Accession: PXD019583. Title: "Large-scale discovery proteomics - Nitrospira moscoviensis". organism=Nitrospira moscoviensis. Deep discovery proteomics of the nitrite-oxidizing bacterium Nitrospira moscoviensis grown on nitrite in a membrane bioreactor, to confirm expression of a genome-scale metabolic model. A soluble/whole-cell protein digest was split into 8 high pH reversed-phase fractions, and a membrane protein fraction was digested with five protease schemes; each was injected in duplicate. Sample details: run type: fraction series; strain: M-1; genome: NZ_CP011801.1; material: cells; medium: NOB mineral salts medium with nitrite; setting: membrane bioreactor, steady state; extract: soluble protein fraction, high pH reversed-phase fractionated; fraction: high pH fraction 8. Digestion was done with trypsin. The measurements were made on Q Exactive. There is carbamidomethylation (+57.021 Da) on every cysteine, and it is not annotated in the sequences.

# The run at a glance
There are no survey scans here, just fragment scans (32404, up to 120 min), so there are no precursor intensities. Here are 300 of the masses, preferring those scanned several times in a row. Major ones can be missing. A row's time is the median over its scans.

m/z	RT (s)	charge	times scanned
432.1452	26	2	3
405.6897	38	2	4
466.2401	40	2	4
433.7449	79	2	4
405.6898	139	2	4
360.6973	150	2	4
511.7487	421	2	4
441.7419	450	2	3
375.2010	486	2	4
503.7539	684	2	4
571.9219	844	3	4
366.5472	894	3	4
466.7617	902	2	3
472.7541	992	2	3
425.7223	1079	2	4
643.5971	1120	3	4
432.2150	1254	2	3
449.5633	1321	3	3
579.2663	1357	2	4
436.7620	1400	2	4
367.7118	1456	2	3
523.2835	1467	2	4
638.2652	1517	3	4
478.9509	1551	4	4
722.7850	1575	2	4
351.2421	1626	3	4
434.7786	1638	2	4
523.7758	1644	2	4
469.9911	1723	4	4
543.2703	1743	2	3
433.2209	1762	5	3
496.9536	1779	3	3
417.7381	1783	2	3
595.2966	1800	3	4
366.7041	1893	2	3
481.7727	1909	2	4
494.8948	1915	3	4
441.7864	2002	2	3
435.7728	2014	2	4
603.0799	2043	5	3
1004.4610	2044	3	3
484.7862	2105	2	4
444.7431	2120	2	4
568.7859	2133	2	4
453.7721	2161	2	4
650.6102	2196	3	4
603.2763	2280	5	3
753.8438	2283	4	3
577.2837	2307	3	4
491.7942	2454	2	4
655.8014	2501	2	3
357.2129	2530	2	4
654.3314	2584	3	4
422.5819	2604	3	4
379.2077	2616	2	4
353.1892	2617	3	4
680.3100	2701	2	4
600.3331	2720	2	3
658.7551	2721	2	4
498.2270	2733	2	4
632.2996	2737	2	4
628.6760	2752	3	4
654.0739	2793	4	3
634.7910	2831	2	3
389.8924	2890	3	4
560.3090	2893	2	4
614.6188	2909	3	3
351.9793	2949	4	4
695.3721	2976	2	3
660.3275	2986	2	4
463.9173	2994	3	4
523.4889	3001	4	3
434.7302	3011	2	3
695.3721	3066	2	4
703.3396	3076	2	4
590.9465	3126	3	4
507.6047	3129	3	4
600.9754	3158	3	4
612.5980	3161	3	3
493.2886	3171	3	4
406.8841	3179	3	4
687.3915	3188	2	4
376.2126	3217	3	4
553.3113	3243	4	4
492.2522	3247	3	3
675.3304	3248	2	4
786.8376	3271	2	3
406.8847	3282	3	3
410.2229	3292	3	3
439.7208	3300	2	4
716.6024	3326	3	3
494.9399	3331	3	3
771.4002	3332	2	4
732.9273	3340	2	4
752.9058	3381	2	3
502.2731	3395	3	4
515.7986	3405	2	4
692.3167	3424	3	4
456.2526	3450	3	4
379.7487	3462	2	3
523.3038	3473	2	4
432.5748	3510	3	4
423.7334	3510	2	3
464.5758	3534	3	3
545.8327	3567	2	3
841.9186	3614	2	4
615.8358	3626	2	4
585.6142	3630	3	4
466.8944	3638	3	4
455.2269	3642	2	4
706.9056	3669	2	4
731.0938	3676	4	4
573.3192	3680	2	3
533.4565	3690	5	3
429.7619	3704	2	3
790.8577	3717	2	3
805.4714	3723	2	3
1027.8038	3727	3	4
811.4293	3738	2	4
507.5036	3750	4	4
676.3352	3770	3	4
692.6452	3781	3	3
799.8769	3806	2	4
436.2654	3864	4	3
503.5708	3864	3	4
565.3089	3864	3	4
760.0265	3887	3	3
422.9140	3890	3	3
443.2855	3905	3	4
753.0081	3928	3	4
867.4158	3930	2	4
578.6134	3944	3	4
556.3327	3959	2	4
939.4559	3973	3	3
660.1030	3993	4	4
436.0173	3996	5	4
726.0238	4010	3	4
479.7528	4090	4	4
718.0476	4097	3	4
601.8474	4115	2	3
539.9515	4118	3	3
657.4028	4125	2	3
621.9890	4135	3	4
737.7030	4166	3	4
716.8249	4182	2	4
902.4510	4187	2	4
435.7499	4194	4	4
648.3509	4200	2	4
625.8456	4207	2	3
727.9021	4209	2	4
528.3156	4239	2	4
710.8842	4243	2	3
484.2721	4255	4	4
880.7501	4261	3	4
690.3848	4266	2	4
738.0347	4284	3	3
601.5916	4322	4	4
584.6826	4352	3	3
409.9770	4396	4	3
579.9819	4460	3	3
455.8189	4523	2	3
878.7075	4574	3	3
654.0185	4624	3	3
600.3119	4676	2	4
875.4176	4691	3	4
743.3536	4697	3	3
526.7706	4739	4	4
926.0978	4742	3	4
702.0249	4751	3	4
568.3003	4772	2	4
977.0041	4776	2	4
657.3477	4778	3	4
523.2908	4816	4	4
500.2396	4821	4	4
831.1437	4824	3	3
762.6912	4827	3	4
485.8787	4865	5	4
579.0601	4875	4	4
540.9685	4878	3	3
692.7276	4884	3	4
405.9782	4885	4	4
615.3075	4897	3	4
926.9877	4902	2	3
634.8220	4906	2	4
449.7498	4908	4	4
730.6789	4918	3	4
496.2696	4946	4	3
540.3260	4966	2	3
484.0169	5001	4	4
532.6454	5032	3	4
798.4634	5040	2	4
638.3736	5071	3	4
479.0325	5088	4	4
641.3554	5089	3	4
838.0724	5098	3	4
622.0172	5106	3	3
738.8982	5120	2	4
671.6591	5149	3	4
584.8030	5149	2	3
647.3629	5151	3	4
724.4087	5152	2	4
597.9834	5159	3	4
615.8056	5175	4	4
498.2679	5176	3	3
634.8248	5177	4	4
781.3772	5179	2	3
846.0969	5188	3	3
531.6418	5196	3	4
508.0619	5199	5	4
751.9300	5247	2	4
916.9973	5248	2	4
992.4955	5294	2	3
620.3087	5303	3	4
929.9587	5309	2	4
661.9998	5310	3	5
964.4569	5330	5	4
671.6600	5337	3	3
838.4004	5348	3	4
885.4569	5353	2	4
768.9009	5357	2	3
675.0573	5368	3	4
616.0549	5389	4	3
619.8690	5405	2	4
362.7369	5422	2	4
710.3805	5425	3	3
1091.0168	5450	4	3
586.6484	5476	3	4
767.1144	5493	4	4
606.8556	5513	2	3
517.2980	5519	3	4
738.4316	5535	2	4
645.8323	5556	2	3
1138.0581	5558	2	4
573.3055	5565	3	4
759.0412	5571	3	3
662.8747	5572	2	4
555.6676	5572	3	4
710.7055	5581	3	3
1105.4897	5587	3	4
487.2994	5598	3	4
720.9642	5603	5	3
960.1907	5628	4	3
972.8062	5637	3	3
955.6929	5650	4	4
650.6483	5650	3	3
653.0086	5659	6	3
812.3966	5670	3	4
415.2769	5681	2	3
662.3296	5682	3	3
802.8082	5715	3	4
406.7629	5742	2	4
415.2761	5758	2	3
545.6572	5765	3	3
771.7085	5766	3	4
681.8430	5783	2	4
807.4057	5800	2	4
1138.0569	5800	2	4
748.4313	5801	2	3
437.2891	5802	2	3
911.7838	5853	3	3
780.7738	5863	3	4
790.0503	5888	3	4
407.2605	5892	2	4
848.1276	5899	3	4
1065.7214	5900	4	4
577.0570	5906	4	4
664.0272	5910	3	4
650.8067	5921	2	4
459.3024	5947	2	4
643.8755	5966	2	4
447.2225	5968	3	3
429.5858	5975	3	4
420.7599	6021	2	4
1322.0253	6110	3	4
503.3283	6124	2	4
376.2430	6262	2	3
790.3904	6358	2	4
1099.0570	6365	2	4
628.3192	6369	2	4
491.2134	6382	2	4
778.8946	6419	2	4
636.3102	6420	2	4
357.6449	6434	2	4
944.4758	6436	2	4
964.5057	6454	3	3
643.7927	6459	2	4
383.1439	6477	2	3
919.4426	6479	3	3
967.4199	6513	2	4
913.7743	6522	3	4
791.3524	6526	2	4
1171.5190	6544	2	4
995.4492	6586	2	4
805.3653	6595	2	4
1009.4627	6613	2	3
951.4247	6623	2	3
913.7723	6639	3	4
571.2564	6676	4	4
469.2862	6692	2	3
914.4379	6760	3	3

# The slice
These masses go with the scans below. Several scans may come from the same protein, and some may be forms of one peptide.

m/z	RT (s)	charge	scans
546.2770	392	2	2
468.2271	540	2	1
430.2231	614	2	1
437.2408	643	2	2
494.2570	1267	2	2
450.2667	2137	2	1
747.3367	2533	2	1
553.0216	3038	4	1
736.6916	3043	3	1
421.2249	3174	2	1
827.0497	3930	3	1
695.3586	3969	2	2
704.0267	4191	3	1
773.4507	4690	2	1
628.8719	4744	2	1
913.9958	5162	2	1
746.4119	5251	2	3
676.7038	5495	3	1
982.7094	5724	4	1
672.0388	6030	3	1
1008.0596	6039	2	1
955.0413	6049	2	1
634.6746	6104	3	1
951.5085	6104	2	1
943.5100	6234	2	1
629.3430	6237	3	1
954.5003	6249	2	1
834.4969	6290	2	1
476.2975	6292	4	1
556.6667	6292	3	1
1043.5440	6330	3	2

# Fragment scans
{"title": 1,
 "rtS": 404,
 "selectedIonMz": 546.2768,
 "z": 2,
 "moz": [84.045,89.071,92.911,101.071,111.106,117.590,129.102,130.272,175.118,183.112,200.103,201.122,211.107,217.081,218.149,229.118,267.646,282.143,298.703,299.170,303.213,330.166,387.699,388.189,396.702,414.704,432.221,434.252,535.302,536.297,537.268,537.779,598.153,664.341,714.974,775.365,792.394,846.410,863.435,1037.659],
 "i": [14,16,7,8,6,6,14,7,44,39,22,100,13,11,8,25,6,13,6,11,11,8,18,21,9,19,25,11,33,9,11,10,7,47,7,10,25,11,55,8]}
Ions assigned:
* 84.05 = immonium E-H2O
* 101.07 = immonium Q
* 175.12 = y1
* 200.10 = int. AQ
* 201.12 = a2
* 211.11 = b2-H2O
* 229.12 = b2
* 282.14 = b3-H2O
* 299.17 = int. VAQ
* 303.21 = y2
* 387.70 = y6-H2O++
* 388.19 = y6-NH3++
* 396.70 = y6++
* 432.22 = y7++
* 434.25 = y3
* 535.30 = y4
* 537.27 = precursor-H2O++
* 664.34 = y5
* 775.37 = y6-NH3
* 792.39 = y6
* 846.41 = y7-NH3
* 863.44 = y7
Hits:
- EVAQETMKR: 99%
Source protein: Pyruvate, phosphate dikinase (ppdK, A0A0K2GF53)

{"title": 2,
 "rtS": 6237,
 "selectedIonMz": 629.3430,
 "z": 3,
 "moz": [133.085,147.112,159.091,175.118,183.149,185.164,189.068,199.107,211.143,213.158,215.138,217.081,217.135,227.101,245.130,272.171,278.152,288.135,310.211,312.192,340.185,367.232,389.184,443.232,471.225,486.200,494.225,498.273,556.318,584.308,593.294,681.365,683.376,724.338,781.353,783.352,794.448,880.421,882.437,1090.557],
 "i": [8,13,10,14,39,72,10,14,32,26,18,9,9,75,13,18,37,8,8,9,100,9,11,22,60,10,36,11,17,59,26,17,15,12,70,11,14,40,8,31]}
Ions assigned:
* 147.11 = y1
* 185.16 = a2
* 213.16 = b2
* 278.15 = y2
* 288.14 = int. VGM
* 310.21 = b3
* 340.19 = int. PEI
* 367.23 = int. PLVG
* 389.18 = y3-H2O
* 471.23 = int. PEIM
* 494.23 = y4
* 498.27 = int. PLVGM
* 584.31 = int. PEIMI
* 593.29 = y5
* 681.37 = int. PEIMIP
* 683.38 = b6
* 724.34 = y6
* 781.35 = y7
* 880.42 = y8
* 1090.56 = y10
Hits:
- IVPEIMIPLVGMVSEMK: 99%
Source protein: Pyruvate, phosphate dikinase (ppdK, A0A0K2GF53)

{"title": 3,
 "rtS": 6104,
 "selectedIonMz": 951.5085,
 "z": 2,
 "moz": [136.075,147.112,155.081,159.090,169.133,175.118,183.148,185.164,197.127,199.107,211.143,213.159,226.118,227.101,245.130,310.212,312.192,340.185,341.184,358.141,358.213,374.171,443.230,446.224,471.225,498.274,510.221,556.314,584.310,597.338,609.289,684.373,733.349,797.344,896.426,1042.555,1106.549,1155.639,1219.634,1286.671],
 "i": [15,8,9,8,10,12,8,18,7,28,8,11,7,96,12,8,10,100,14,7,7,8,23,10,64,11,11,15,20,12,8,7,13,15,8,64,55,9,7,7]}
Against scan 2, this peptide measures about 16.00 Da heavier. Shared peaks include scan 2's b2, b3 and y1. Shifted by that mass: that scan's y4 to 510.22, y5 to 609.29, y7 to 797.34, y8 to 896.43, y10 to 1106.55.
Ions assigned:
* 147.11 = y1
* 185.16 = a2
* 213.16 = b2
* 310.21 = b3
* 446.22 = y4-CH4SO
* 510.22 = y4
* 609.29 = y5
* 733.35 = y7-CH4SO
* 797.34 = y7
* 896.43 = y8
* 1042.56 = y10-CH4SO
* 1106.55 = y10
* 1155.64 = y11-CH4SO
* 1219.63 = y11
* 1286.67 = y12-CH4SO
Hits:
- IVPEIMIPLVGMVSEM(+15.99)K: 99%
Source protein: Pyruvate, phosphate dikinase (ppdK, A0A0K2GF53)

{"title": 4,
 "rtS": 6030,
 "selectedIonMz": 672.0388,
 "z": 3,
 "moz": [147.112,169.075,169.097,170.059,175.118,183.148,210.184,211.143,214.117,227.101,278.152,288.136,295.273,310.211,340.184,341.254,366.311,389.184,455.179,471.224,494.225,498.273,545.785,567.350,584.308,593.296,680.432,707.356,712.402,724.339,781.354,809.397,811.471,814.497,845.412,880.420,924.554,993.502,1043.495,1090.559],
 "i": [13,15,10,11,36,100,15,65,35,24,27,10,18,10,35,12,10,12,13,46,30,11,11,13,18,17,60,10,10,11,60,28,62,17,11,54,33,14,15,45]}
Against scan 2, this peptide measures about 128.09 Da heavier. Recurring here: scan 2's y1, y2, y4, y5, y6, y7, y8 and y10. Moved by the same mass: scan 2's b2 to 341.25 (b3 here), b6 to 811.47 (b7 here).
Ions assigned:
* 147.11 = y1
* 211.14 = b4-NH3++
* 227.10 = int. PE
* 278.15 = y2
* 288.14 = int. VGM
* 310.21 = int. IVP
* 340.18 = int. PEI
* 341.25 = b3
* 389.18 = y3-H2O
* 471.22 = int. PEIM
* 494.23 = y4
* 498.27 = int. PLVGM
* 545.79 = y10++
* 567.35 = b5
* 584.31 = int. PEIMI
* 593.30 = y5
* 680.43 = b6
* 724.34 = y6
* 781.35 = y7
* 811.47 = b7
* 880.42 = y8
* 924.55 = b8
* 993.50 = y9
* 1090.56 = y10
Hits:
- KIVPEIMIPLVGMVSEMK: 99%
Source protein: Pyruvate, phosphate dikinase (ppdK, A0A0K2GF53)

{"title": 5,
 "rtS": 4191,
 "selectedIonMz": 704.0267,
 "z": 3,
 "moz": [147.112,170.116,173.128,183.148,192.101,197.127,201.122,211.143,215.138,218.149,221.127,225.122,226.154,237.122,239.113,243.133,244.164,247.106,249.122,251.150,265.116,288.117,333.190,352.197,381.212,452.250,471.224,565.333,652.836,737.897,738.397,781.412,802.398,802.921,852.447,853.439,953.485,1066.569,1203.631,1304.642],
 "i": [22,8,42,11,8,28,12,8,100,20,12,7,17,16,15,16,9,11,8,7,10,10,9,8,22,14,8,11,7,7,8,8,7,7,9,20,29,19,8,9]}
Ions assigned:
* 147.11 = y1
* 201.12 = y2-NH3
* 215.14 = a2
* 218.15 = y2
* 225.12 = b2-H2O
* 237.12 = int. YT-CO
* 239.11 = int. TH
* 243.13 = b2
* 247.11 = int. YT-H2O
* 251.15 = int. HI
* 265.12 = int. YT
* 288.12 = int. TEG
* 352.20 = int. ITH
* 381.21 = y3
* 452.25 = y4
* 565.33 = y5
* 652.84 = y12++
* 737.90 = y14++
* 738.40 = y14++ 13C
* 781.41 = y7
* 852.45 = y8
* 953.49 = y9
* 1066.57 = y10
* 1203.63 = y11
Hits:
- EIYTEGITHITATDIAYAK: 99%
Source protein: Homoserine dehydrogenase (hom, A0A0K2GJN8)

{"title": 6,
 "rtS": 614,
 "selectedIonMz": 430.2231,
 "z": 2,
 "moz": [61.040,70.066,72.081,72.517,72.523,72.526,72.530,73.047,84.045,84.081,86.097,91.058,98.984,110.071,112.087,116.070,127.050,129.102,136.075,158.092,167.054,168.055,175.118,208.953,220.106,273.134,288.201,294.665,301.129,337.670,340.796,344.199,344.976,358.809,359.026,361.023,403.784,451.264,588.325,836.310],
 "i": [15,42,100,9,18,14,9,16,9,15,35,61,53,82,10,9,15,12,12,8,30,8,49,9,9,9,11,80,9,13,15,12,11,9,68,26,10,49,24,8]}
Ions assigned:
* 72.08 = immonium V
* 86.10 = immonium L/I
* 110.07 = immonium H
* 112.09 = immonium R-NH3
* 136.08 = immonium Y
* 158.09 = y1-NH3
* 175.12 = y1
* 273.13 = int. HY-CO
* 288.20 = y2
* 294.67 = y4++
* 301.13 = int. HY
* 344.20 = y5++
* 451.26 = y3
* 588.33 = y4
Hits:
- GDVHYIR: 99%
Source protein: Protein YrdA (yrdA, A0A0K2G6T3)

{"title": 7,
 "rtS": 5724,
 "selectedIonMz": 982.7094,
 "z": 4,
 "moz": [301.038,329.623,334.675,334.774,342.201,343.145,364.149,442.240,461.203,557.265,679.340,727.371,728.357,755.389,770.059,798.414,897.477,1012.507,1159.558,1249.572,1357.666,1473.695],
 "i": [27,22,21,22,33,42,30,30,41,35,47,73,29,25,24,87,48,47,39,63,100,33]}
Ions assigned:
* 343.15 = b3-H2O
* 364.15 = int. SFE
* 442.24 = y4
* 461.20 = int. DPTF
* 557.27 = y5
* 679.34 = y13++
* 727.37 = y7
* 798.41 = y8
* 897.48 = y9
* 1012.51 = y10
* 1159.56 = y11
* 1357.67 = y13
Hits:
- MTQEGQSFEAVLKDAQQAGYAEADPTFDVAGIDSAHK selected as M+2: 60%
- none of these: 40%
Source protein: Homoserine dehydrogenase (hom, A0A0K2GJN8), if the peptide is right

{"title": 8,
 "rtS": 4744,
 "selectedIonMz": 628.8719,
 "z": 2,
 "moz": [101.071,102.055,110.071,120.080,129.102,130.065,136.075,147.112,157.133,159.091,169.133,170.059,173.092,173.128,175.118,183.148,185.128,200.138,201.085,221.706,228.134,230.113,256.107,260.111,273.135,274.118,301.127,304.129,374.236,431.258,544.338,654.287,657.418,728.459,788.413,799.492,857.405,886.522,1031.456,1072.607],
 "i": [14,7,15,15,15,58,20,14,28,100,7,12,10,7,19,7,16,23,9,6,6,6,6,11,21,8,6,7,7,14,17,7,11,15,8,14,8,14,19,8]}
Ions assigned:
* 129.10 = y1-H2O
* 147.11 = y1
* 157.13 = a2
* 159.09 = immonium W
* 185.13 = b2
* 228.13 = int. LGG
* 230.11 = int. SAA
* 256.11 = int. WS-H2O
* 274.12 = int. WS
* 374.24 = y4
* 431.26 = y5
* 544.34 = y6
* 657.42 = y7
* 728.46 = y8
* 799.49 = y9
* 886.52 = y10
* 1072.61 = y11
Hits:
- ALWSAALLGGAVK: 99%
Source protein: Oligopeptide transporter (oliA, A0A0K2GCF6)

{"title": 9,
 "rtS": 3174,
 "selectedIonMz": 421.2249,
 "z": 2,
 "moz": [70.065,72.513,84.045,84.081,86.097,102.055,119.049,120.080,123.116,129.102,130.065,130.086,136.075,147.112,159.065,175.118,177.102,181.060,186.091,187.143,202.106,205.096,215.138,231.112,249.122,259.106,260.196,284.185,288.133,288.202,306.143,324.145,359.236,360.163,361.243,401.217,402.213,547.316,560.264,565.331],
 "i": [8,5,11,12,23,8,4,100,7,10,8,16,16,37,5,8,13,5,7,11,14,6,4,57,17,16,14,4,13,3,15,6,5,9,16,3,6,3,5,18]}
Ions assigned:
* 84.05 = immonium E-H2O
* 84.08 = immonium K-NH3
* 86.10 = immonium L/I
* 102.06 = a1
* 120.08 = immonium F
* 129.10 = y1-H2O
* 130.09 = y1-NH3
* 147.11 = y1
* 177.10 = int. FG-CO
* 187.14 = int. TI-CO
* 205.10 = int. FG
* 215.14 = int. TI
* 249.12 = a2
* 259.11 = b2-H2O
* 260.20 = y2
* 306.14 = a3
* 361.24 = y3
* 547.32 = y5-H2O
* 565.33 = y5
Hits:
- EFGFTIK: 99%
Source protein: Homoserine dehydrogenase (hom, A0A0K2GJN8)

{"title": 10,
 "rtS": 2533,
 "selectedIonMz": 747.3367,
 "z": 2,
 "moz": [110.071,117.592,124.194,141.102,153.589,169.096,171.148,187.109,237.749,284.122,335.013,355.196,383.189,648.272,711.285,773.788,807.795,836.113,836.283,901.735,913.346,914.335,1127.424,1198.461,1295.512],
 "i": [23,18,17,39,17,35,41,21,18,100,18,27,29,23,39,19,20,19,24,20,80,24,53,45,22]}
Ions assigned:
* 171.15 = a2
* 284.12 = int. PAD
* 383.19 = int. VPAD
* 648.27 = y12++
* 711.29 = y6
* 913.35 = y8
* 1127.42 = y10
* 1198.46 = y11
* 1295.51 = y12
Hits:
- VVPADVSDMSSCAR: 90%
Source protein: Putative Adenosylhomocysteine nucleosidase (NITMOv2_0720, A0A0K2G857)

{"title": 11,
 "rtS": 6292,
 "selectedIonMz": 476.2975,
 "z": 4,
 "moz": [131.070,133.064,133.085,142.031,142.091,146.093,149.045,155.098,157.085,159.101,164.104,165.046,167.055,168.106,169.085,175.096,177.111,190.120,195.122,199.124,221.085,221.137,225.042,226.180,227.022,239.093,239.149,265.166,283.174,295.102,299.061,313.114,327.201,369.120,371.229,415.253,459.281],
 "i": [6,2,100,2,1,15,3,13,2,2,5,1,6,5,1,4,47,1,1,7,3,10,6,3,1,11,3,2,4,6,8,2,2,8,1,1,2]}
Ions assigned: none made
Hits: no peptide assigned

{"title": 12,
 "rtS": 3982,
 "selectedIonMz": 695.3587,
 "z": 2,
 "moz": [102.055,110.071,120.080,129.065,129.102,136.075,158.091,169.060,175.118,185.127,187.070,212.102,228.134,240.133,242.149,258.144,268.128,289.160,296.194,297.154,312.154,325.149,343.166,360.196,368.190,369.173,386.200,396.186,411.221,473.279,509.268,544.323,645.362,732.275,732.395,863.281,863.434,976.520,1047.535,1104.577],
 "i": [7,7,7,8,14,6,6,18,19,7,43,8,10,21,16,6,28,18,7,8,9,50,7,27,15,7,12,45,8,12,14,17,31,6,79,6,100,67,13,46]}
Ions assigned:
* 102.06 = a1
* 129.07 = int. GA
* 158.09 = y1-NH3
* 169.06 = b2-H2O
* 175.12 = y1
* 185.13 = int. AL
* 187.07 = b2
* 228.13 = int. VGA
* 242.15 = int. GAL
* 258.14 = a3
* 268.13 = b3-H2O
* 289.16 = y3
* 325.15 = b4-H2O
* 343.17 = y4-NH3
* 360.20 = y4
* 396.19 = b5-H2O
* 473.28 = y5
* 509.27 = b6-H2O
* 544.32 = y6
* 645.36 = y7
* 732.40 = y8
* 863.43 = y9
* 976.52 = y10
* 1104.58 = y12
Hits:
- EGVGALMSTAIAGGR: 99%
Source protein: Pyruvate, phosphate dikinase (ppdK, A0A0K2GF53)

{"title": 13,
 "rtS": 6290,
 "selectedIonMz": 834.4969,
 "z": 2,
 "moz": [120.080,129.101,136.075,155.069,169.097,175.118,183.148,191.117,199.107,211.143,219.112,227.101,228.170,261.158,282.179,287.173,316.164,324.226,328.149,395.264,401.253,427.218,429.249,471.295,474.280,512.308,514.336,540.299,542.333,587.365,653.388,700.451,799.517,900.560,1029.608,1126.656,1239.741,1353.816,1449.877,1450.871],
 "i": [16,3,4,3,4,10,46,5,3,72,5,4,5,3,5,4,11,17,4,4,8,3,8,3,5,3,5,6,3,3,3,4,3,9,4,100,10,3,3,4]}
Ions assigned:
* 120.08 = immonium F
* 169.10 = int. AP
* 175.12 = y1
* 183.15 = int. PL-CO
* 191.12 = a2
* 199.11 = int. PE-CO
* 211.14 = int. PL
* 219.11 = b2
* 227.10 = int. PE
* 282.18 = int. APL
* 316.16 = b3
* 324.23 = int. PLL
* 328.15 = int. PET
* 395.26 = int. APLL
* 401.25 = a4
* 427.22 = int. PETV
* 429.25 = b4
* 474.28 = y3
* 514.34 = a5
* 540.30 = int. PETVL
* 542.33 = b5
* 587.37 = y4
* 653.39 = int. PETVLI
* 700.45 = y5
* 799.52 = y6
* 900.56 = y7
* 1029.61 = y8
* 1126.66 = y9
* 1239.74 = y10
* 1449.88 = y12
* 1450.87 = y12 13C
Hits:
- FAPLLPETVLIWLR: 99%
Source protein: FAD-binding FR-type domain-containing protein (NITMOv2_1592, A0A0K2GAL9)

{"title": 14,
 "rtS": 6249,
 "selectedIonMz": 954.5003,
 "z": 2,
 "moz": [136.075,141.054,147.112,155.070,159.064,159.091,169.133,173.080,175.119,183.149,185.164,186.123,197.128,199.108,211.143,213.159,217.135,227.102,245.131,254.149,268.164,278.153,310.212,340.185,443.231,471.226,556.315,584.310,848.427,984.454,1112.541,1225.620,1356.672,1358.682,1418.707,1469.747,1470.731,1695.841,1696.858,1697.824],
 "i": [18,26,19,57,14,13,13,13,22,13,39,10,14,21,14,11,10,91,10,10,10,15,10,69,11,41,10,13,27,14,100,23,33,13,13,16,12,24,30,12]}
Relative to scan 2, the neutral mass is about 21.98 Da heavier. The peaks in common include that scan's b2, b3, y1 and y2. Moved by the same mass: that scan's y10 to 1112.54.
Ions assigned:
* 147.11 = y1
* 185.16 = a2
* 213.16 = b2
* 278.15 = y2
* 310.21 = b3
* 340.19 = int. PEI
* 471.23 = int. PEIM
* 584.31 = int. PEIMI
* 848.43 = y15++
* 1112.54 = y10
* 1225.62 = y11
* 1356.67 = y12
* 1469.75 = y13
* 1695.84 = y15
* 1696.86 = y15 13C
Hits:
- IVPEIMIPLVGMVSEMK with a sodium ion in place of a proton (+21.982 Da); the site is not settled: 90%
Source protein: Pyruvate, phosphate dikinase (ppdK, A0A0K2GF53)

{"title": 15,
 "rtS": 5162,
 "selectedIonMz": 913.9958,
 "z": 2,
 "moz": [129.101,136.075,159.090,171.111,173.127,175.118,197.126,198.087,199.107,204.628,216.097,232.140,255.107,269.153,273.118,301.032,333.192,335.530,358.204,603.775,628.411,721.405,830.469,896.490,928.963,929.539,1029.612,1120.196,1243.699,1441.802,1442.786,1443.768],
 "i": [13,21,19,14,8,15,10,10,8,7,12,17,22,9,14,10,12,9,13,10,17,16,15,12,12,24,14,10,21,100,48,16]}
Ions assigned:
* 171.11 = int. AV
* 175.12 = y1
* 198.09 = int. AGS-H2O
* 199.11 = int. PT
* 216.10 = int. AGS
* 232.14 = y2
* 255.11 = b4-H2O
* 273.12 = b4
* 628.41 = y6
* 721.41 = y15++
* 830.47 = y8
* 929.54 = y9
* 1243.70 = y13
* 1441.80 = y15
Hits:
- GAGSLPTGSAVVSDVIAIGR: 90%
Source protein: Homoserine dehydrogenase (hom, A0A0K2GJN8)

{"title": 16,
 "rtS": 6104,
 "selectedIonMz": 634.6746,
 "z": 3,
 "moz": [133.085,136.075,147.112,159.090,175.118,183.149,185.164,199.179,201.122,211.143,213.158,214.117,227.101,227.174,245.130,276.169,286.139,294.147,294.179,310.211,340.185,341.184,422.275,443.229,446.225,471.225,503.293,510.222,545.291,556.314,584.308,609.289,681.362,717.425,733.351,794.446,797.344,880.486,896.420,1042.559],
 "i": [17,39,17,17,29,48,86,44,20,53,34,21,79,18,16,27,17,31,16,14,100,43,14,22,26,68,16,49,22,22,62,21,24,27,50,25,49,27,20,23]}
The same neutral mass as scan 3, at another charge and at about the same time. Shared peaks include that scan's b2, b3, y1, y4, y5, y7 and y8.
Ions assigned:
* 147.11 = y1
* 185.16 = a2
* 213.16 = b2
* 294.15 = y2
* 310.21 = b3
* 340.19 = int. PEI
* 446.23 = y4-CH4SO
* 471.23 = int. PEIM
* 510.22 = y4
* 545.29 = y5-CH4SO
* 584.31 = int. PEIMI
* 609.29 = y5
* 681.36 = int. PEIMIP
* 733.35 = y7-CH4SO
* 797.34 = y7
* 896.42 = y8
* 1042.56 = y10-CH4SO
Hits:
- IVPEIMIPLVGMVSEM(+15.99)K: 99%
Source protein: Pyruvate, phosphate dikinase (ppdK, A0A0K2GF53)

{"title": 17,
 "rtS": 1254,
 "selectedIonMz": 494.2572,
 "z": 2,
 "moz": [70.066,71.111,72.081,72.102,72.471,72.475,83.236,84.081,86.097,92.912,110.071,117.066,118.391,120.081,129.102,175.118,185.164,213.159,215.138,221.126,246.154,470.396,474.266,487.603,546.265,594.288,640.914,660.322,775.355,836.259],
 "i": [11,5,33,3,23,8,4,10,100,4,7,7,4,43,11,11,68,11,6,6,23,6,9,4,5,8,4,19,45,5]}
Ions assigned:
* 72.08 = immonium V
* 86.10 = immonium L/I
* 175.12 = y1
* 185.16 = a2
* 213.16 = b2
* 246.15 = y2
* 474.27 = y4
* 660.32 = y6
* 775.36 = y7
Hits:
- LVDGEVEAR: 99%
Source protein: Homoserine dehydrogenase (hom, A0A0K2GJN8)

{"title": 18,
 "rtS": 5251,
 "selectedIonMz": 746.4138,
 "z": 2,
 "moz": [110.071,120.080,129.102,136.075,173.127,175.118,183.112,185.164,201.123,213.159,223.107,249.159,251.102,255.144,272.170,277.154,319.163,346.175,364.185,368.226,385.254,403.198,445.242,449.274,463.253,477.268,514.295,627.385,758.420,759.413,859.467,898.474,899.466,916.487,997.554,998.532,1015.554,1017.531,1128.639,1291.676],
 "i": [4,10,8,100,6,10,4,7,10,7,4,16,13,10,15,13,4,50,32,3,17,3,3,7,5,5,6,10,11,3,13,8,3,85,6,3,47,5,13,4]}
Ions assigned:
* 136.08 = immonium Y
* 173.13 = a2
* 175.12 = y1
* 183.11 = b2-H2O
* 185.16 = int. LV-CO
* 201.12 = b2
* 213.16 = int. LV
* 223.11 = int. SY-CO
* 249.16 = int. YL-CO
* 251.10 = int. SY
* 255.14 = y2-NH3
* 272.17 = y2
* 277.15 = int. YL
* 346.18 = b3-H2O
* 364.19 = b3
* 368.23 = y3-NH3
* 385.25 = y3
* 403.20 = int. GTMI
* 449.27 = a4
* 463.25 = int. SYLV
* 477.27 = b4
* 514.30 = y4
* 627.39 = y5
* 758.42 = y6
* 859.47 = y7
* 898.47 = y8-H2O
* 899.47 = y8-NH3
* 916.49 = y8
* 997.55 = y9-H2O
* 998.53 = y9-NH3
* 1015.55 = y9
* 1128.64 = y10
Hits:
- LSYLVGTMIELPR: 99%
Source protein: Pyruvate, phosphate dikinase (ppdK, A0A0K2GF53)

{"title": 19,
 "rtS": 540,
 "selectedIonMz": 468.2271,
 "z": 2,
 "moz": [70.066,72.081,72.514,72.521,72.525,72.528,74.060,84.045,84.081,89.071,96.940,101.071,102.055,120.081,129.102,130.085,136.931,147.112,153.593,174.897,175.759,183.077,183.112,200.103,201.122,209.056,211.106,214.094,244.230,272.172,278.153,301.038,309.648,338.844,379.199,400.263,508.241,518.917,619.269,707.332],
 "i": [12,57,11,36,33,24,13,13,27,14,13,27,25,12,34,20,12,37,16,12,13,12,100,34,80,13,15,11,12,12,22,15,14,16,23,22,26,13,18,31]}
Relative to scan 1, this peptide measures about 156.10 Da lighter. Moved by the same mass: that scan's y2 to 147.11 (y1 here), y3 to 278.15 (y2 here), y4 to 379.20 (y3 here), y5 to 508.24 (y4 here), y7 to 707.33 (y6 here).
Ions assigned:
* 72.08 = immonium V
* 74.06 = immonium T
* 84.05 = immonium E-H2O
* 84.08 = immonium K-NH3
* 101.07 = immonium Q
* 102.06 = a1
* 129.10 = y1-H2O
* 130.09 = y1-NH3
* 147.11 = y1
* 201.12 = a2
* 211.11 = b2-H2O
* 278.15 = y2
* 309.65 = y5-H2O++
* 379.20 = y3
* 508.24 = y4
* 619.27 = y5-NH3
* 707.33 = y6
Hits:
- EVAQETMK: 99%
Source protein: Pyruvate, phosphate dikinase (ppdK, A0A0K2GF53)

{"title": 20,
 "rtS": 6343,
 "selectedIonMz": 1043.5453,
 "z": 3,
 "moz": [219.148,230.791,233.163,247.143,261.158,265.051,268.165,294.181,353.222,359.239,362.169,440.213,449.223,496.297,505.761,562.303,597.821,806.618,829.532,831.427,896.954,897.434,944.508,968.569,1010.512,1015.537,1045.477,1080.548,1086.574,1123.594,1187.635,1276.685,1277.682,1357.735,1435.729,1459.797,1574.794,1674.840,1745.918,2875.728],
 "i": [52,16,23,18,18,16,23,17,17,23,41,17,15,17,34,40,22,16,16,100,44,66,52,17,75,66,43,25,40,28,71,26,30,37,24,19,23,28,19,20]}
Ions assigned:
* 233.16 = a2
* 261.16 = b2
* 359.24 = y3
* 449.22 = int. LGFM
* 496.30 = y4
* 831.43 = y7
* 944.51 = y8
* 1015.54 = y9
* 1086.57 = y10
* 1187.64 = y11
* 1357.74 = y13
* 1674.84 = y16
* 1745.92 = y17
Hits:
- FLPPEGASGSTLILATDTGITAALGFMHAIR: 90%
Source protein: FAD-binding FR-type domain-containing protein (NITMOv2_1592, A0A0K2GAL9)

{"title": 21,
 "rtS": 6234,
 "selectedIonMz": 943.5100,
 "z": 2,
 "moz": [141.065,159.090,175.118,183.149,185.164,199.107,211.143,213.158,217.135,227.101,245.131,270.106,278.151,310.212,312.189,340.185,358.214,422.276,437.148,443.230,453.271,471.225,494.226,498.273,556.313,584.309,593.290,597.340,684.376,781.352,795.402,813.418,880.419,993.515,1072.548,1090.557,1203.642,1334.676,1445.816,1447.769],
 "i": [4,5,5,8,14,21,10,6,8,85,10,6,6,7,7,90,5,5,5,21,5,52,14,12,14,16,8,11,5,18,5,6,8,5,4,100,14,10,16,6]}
Same neutral mass as scan 2, in a different charge state and at about the same time. The peaks in common include that scan's b2, b3, y2, y4, y5, y7, y8 and y10.
Ions assigned:
* 185.16 = a2
* 213.16 = b2
* 278.15 = y2
* 310.21 = b3
* 340.19 = int. PEI
* 358.21 = int. IMI
* 471.23 = int. PEIM
* 494.23 = y4
* 498.27 = int. PLVGM
* 584.31 = int. PEIMI
* 593.29 = y5
* 597.34 = int. PLVGMV
* 781.35 = y7
* 880.42 = y8
* 993.52 = y9
* 1072.55 = y10-H2O
* 1090.56 = y10
* 1203.64 = y11
* 1334.68 = y12
* 1447.77 = y13
Hits:
- IVPEIMIPLVGMVSEMK: 99%
Source protein: Pyruvate, phosphate dikinase (ppdK, A0A0K2GF53)

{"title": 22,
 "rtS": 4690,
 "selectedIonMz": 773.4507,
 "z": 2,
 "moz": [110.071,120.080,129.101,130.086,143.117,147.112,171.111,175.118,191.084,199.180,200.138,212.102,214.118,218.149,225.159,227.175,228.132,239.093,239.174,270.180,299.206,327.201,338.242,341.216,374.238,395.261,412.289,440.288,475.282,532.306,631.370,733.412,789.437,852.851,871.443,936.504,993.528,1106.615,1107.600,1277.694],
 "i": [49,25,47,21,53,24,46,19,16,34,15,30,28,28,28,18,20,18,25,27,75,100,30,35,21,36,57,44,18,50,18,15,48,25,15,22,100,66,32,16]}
Ions assigned:
* 120.08 = immonium F
* 129.10 = y1-H2O
* 130.09 = y1-NH3
* 143.12 = a2
* 147.11 = y1
* 171.11 = b2
* 199.18 = int. II-CO
* 200.14 = y2-H2O
* 214.12 = int. GVG
* 218.15 = y2
* 227.18 = int. II
* 228.13 = int. GVA
* 270.18 = b3
* 299.21 = y3-H2O
* 327.20 = b4
* 341.22 = int. GIIG
* 374.24 = y4
* 412.29 = a5
* 440.29 = b5
* 475.28 = y5
* 532.31 = y6
* 631.37 = y7
* 789.44 = y9
* 936.50 = y10
* 993.53 = y11
* 1106.62 = y12
Hits:
- IGVGIIGFGTVGTGVAK: 99%
Source protein: Homoserine dehydrogenase (hom, A0A0K2GJN8)

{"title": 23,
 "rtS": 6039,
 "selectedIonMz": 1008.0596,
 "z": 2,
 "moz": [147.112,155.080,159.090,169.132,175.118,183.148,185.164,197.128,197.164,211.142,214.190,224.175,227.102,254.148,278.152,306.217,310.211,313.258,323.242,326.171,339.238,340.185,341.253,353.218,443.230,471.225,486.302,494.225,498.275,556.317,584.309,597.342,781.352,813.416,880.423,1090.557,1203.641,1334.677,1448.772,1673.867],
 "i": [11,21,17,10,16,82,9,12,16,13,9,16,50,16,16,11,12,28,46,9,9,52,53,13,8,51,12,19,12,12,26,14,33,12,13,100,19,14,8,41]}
Ions assigned:
* 147.11 = y1
* 169.13 = int. VP-CO
* 183.15 = int. IP-CO
* 197.13 = int. VP
* 211.14 = int. IP
* 214.19 = a2
* 224.18 = b2-H2O
* 227.10 = int. PE
* 278.15 = y2
* 310.21 = int. IVP
* 313.26 = a3
* 323.24 = b3-H2O
* 326.17 = int. VPE
* 340.19 = int. PEI
* 341.25 = b3
* 471.23 = int. PEIM
* 494.23 = y4
* 498.28 = int. PLVGM
* 584.31 = int. PEIMI
* 597.34 = int. PLVGMV
* 781.35 = y7
* 880.42 = y8
* 1090.56 = y10
* 1203.64 = y11
* 1334.68 = y12
* 1673.87 = y15
Hits:
- KIVPEIMIPLVGMVSEMK selected as M+1: 99%
Source protein: Pyruvate, phosphate dikinase (ppdK, A0A0K2GF53)

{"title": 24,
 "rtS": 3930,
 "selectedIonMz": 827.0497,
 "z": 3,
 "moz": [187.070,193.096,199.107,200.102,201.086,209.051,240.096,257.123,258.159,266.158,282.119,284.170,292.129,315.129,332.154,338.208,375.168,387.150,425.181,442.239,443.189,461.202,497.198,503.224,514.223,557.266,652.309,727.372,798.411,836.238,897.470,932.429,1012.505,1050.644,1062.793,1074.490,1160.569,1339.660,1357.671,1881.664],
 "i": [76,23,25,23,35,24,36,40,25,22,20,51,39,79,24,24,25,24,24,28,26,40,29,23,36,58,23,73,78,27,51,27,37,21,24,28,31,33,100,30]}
Ions assigned:
* 187.07 = b2
* 199.11 = int. PT
* 200.10 = int. AQ
* 201.09 = int. AE
* 257.12 = int. QQ
* 266.16 = y2-H2O
* 284.17 = y2
* 292.13 = int. AGY
* 315.13 = b3
* 387.15 = int. AEAD
* 425.18 = b4-H2O
* 442.24 = y4
* 443.19 = b4
* 461.20 = int. DPTF
* 497.20 = b5-NH3
* 514.22 = b5
* 557.27 = y5
* 727.37 = y7
* 798.41 = y8
* 897.47 = y9
* 1012.51 = y10
* 1339.66 = y13-H2O
* 1357.67 = y13
Hits:
- DAQQAGYAEADPTFDVAGIDSAHK selected as M+2: 90%
Source protein: Homoserine dehydrogenase (hom, A0A0K2GJN8)

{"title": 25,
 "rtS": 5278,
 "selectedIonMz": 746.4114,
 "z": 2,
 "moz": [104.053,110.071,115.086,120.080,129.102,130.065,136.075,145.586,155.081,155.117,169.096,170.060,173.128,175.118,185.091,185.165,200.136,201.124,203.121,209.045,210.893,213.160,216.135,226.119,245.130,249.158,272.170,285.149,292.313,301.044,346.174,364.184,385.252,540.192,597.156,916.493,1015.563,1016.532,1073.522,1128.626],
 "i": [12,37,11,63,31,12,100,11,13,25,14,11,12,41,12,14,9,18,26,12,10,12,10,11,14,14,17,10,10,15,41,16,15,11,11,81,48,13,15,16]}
Same precursor as scan 18 and at about the same time. The peaks in common include that scan's b2, b3, y1, y2, y3, y8, y9 and y10.
Ions assigned:
* 104.05 = immonium M
* 136.08 = immonium Y
* 173.13 = a2
* 175.12 = y1
* 185.17 = int. LV-CO
* 201.12 = b2
* 213.16 = int. LV
* 245.13 = int. MI
* 272.17 = y2
* 346.17 = b3-H2O
* 364.18 = b3
* 385.25 = y3
* 916.49 = y8
* 1015.56 = y9
* 1128.63 = y10
Hits:
- LSYLVGTMIELPR: 99%
Source protein: Pyruvate, phosphate dikinase (ppdK, A0A0K2GF53)

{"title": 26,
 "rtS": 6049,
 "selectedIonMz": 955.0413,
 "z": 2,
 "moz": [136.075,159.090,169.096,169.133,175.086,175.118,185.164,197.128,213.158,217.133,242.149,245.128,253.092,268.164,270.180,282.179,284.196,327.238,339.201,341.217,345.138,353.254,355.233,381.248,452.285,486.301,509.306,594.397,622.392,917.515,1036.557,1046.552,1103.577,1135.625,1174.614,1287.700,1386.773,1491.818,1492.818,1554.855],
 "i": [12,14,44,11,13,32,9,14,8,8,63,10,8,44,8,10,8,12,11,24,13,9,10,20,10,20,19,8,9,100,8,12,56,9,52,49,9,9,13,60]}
Ions assigned:
* 169.10 = int. PA
* 175.12 = y1
* 185.16 = int. VL-CO
* 213.16 = int. VL
* 242.15 = b3
* 268.16 = int. PAV
* 282.18 = int. LPA
* 284.20 = int. GLL
* 327.24 = a4
* 341.22 = int. VLAG
* 355.23 = b4
* 381.25 = int. GLLP
* 452.29 = b5
* 509.31 = int. PAVLAG
* 594.40 = a7
* 622.39 = b7
* 917.52 = y9
* 1046.55 = y10
* 1103.58 = y11
* 1174.61 = y12
* 1287.70 = y13
* 1386.77 = y14
* 1554.86 = y16
Hits:
- AGLLPAVLAGEPGGSLFLAR: 99%
Source protein: Glutamate 5-kinase (proB, A0A0K2G8X7)

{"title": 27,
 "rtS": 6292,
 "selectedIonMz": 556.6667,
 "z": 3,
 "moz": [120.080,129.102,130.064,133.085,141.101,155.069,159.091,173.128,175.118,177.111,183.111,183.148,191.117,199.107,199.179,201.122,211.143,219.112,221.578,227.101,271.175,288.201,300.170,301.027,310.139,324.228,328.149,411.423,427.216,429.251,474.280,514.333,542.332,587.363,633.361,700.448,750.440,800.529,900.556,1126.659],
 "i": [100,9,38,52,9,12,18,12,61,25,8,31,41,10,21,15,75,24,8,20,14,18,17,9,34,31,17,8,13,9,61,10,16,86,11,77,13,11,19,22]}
The same neutral mass as scan 13, in a different charge state and at about the same time. The peaks in common include scan 13's b4, b5, y1, y3, y4, y5, y7 and y9.
Ions assigned:
* 120.08 = immonium F
* 159.09 = immonium W
* 173.13 = int. TV-CO
* 175.12 = y1
* 183.11 = int. TV-H2O
* 183.15 = int. PL-CO
* 191.12 = a2
* 199.11 = int. PE-CO
* 201.12 = int. TV
* 211.14 = int. PL
* 219.11 = b2
* 227.10 = int. PE
* 271.18 = y2-NH3
* 288.20 = y2
* 300.17 = int. IW
* 310.14 = int. PET-H2O
* 324.23 = int. PLL
* 328.15 = int. PET
* 427.22 = int. PETV
* 429.25 = b4
* 474.28 = y3
* 514.33 = a5
* 542.33 = b5
* 587.36 = y4
* 700.45 = y5
* 900.56 = y7
* 1126.66 = y9
Hits:
- FAPLLPETVLIWLR: 99%
Source protein: FAD-binding FR-type domain-containing protein (NITMOv2_1592, A0A0K2GAL9)

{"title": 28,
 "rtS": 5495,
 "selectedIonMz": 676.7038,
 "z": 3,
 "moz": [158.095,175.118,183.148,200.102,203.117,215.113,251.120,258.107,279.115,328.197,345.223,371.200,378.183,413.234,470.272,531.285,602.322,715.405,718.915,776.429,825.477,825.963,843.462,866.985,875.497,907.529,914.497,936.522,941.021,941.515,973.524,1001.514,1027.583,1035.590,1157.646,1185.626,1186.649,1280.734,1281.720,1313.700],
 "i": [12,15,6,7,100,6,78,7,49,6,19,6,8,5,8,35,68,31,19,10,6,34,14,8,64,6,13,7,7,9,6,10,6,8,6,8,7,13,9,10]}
Ions assigned:
* 175.12 = y1
* 200.10 = int. AQ
* 215.11 = y2-NH3
* 251.12 = a2
* 258.11 = int. AGE
* 279.12 = b2
* 328.20 = y3-NH3
* 345.22 = y3
* 371.20 = int. VDR
* 378.18 = b3
* 413.23 = y8-H2O++
* 470.27 = int. VVDR
* 531.29 = y5
* 602.32 = y6
* 715.41 = y7
* 718.92 = y14++
* 776.43 = y15++
* 825.96 = y16++
* 843.46 = y8
* 866.99 = y17-NH3++
* 875.50 = y17++
* 914.50 = y9
* 941.02 = y18++
* 941.52 = y18++ 13C
* 973.52 = a9
* 1001.51 = b9
* 1027.58 = y10
* 1280.73 = y13
* 1313.70 = b12
Hits:
- FMVVDRPGVLAQIAGELGR: 99%
Source protein: Homoserine dehydrogenase (hom, A0A0K2GJN8)

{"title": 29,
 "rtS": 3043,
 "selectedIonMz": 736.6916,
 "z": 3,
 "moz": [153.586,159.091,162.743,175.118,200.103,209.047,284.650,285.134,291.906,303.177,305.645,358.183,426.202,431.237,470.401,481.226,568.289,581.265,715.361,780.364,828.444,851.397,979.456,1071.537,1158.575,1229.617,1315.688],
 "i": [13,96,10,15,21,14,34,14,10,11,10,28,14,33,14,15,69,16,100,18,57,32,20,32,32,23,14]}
Ions assigned:
* 159.09 = immonium W
* 175.12 = y1
* 200.10 = int. QA
* 284.65 = y4++
* 285.13 = int. FH
* 303.18 = y2
* 358.18 = y5++
* 426.20 = b9++
* 431.24 = y3
* 481.23 = b10-H2O++
* 568.29 = y4
* 581.27 = b6
* 715.36 = y5
* 780.36 = b8
* 828.44 = y6
* 851.40 = b9
* 979.46 = b10
* 1071.54 = y8
* 1158.58 = y9
* 1229.62 = y10
Hits:
- TGVGHEQAAQASGWLFHQQR: 99%
Source protein: Putative Adenosylhomocysteine nucleosidase (NITMOv2_0720, A0A0K2G857)

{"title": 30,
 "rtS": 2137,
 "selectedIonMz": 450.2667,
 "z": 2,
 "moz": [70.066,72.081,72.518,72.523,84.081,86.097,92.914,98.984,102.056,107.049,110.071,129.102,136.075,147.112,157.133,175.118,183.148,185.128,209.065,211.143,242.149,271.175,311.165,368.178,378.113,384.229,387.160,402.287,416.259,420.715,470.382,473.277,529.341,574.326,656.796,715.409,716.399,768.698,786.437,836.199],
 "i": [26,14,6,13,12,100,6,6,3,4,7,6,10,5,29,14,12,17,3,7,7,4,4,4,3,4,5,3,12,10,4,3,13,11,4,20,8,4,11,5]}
Ions assigned:
* 86.10 = immonium L/I
* 102.06 = immonium E
* 157.13 = a2
* 175.12 = y1
* 185.13 = b2
* 242.15 = b3
* 271.18 = y2-NH3
* 416.26 = y4
* 529.34 = y5
* 715.41 = y7
* 786.44 = y8
Hits:
- LAGEIGALR: 99%
Source protein: Glutamate 5-kinase (proB, A0A0K2G8X7)

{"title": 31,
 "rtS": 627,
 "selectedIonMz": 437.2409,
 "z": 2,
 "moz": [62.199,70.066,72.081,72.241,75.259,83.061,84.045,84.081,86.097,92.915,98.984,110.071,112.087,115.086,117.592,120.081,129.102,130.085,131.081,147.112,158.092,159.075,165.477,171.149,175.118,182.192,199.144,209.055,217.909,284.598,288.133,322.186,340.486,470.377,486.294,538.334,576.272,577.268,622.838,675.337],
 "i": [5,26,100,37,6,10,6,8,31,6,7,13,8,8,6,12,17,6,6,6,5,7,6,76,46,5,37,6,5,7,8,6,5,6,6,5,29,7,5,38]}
Ions assigned:
* 72.08 = immonium V
* 84.05 = immonium E-H2O
* 112.09 = immonium R-NH3
* 131.08 = int. SA-CO
* 158.09 = y1-NH3
* 159.08 = int. SA
* 171.15 = a2
* 175.12 = y1
* 199.14 = b2
* 576.27 = y6
* 675.34 = y7
Hits:
- VVVGSAGER: 50%
- none of these: 50%
Source protein: Putative Adenosylhomocysteine nucleosidase (NITMOv2_0720, A0A0K2G857), if the peptide is right

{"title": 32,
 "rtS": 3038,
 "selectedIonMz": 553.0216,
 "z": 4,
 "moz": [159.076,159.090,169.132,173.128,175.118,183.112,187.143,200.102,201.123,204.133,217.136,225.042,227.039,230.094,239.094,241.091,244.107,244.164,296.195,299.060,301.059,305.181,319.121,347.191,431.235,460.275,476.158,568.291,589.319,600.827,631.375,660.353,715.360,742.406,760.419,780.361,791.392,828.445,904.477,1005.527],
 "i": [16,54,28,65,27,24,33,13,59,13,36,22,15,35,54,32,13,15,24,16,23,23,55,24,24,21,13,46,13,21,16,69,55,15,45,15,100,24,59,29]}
Ions assigned:
* 159.08 = b2
* 159.09 = immonium W
* 175.12 = y1
* 431.24 = y3
* 568.29 = y4
* 715.36 = y5
* 780.36 = b8
* 828.45 = y6
Hits:
- TGVGHEQAAQASGWLFHQQR selected as M+1: 90%
Source protein: Putative Adenosylhomocysteine nucleosidase (NITMOv2_0720, A0A0K2G857)

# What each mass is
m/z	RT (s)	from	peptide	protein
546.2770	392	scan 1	EVAQETMKR	ppdK
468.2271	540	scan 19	EVAQETMK	ppdK
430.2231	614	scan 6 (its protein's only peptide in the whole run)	GDVHYIR	yrdA (rests on one peptide)
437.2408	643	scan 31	VVVGSAGER (only a guess)	Putative Adenosylhomocysteine nucleosidase (A0A0K2G857), if the peptide is right
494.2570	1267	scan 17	LVDGEVEAR	hom
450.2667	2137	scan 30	LAGEIGALR	proB
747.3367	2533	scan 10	VVPADVSDMSSCAR	Putative Adenosylhomocysteine nucleosidase (A0A0K2G857)
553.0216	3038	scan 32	TGVGHEQAAQASGWLFHQQR selected as M+1	Putative Adenosylhomocysteine nucleosidase (A0A0K2G857)
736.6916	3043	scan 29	TGVGHEQAAQASGWLFHQQR	Putative Adenosylhomocysteine nucleosidase (A0A0K2G857)
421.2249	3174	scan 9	EFGFTIK	hom
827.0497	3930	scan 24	DAQQAGYAEADPTFDVAGIDSAHK selected as M+2	hom
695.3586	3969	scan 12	EGVGALMSTAIAGGR	ppdK
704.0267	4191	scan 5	EIYTEGITHITATDIAYAK	hom
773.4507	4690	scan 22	IGVGIIGFGTVGTGVAK	hom
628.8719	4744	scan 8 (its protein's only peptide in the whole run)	ALWSAALLGGAVK	oliA (rests on one peptide)
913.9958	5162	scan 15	GAGSLPTGSAVVSDVIAIGR	hom
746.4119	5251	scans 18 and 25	LSYLVGTMIELPR	ppdK
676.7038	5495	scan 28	FMVVDRPGVLAQIAGELGR	hom
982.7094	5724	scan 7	MTQEGQSFEAVLKDAQQAGYAEADPTFDVAGIDSAHK selected as M+2 (uncertain)	hom, if the peptide is right
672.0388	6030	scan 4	KIVPEIMIPLVGMVSEMK	ppdK
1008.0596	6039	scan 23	KIVPEIMIPLVGMVSEMK selected as M+1	ppdK
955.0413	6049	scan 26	AGLLPAVLAGEPGGSLFLAR	proB
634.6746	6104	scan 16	IVPEIMIPLVGMVSEM(+15.99)K	ppdK
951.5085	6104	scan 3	IVPEIMIPLVGMVSEM(+15.99)K	ppdK
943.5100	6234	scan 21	IVPEIMIPLVGMVSEMK	ppdK
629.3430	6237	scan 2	IVPEIMIPLVGMVSEMK	ppdK
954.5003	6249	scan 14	IVPEIMIPLVGMVSEMK, carrying a sodium ion in place of a proton (+21.982 Da) at an undetermined site	ppdK
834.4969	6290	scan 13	FAPLLPETVLIWLR	FAD-binding FR-type domain-containing protein (A0A0K2GAL9)
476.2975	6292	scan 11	unknown	-
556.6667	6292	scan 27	FAPLLPETVLIWLR	FAD-binding FR-type domain-containing protein (A0A0K2GAL9)
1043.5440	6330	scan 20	FLPPEGASGSTLILATDTGITAALGFMHAIR	FAD-binding FR-type domain-containing protein (A0A0K2GAL9)

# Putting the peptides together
- Scans 1, 2, 3, 4, 12, 14, 16, 18, 19, 21, 23 and 25: 6 peptides of Pyruvate, phosphate dikinase (ppdK, A0A0K2GF53). These scans cover residues 723-740, 748-756, 761-773 and 831-845 of its 935 residues.
- Scans 5, 9, 15, 17, 22, 24 and 28: 7 peptides of Homoserine dehydrogenase (hom, A0A0K2GJN8). These scans cover residues 5-21, 183-206, 223-248, 255-263, 301-320 and 359-377 of its 437 residues. Scan 7 may belong here too.
- Scans 10, 29 and 32: 2 peptides of Putative Adenosylhomocysteine nucleosidase (NITMOv2_0720, A0A0K2G857). These scans cover residues 9-22 and 68-87 of its 279 residues. Scan 31 may belong here too.
- Scans 13, 20 and 27: 2 peptides of FAD-binding FR-type domain-containing protein (NITMOv2_1592, A0A0K2GAL9). These scans cover residues 102-146 of its 241 residues.
- Scans 26 and 30: 2 peptides of Glutamate 5-kinase (proB, A0A0K2G8X7). These scans cover residues 36-44 and 244-263 of its 373 residues.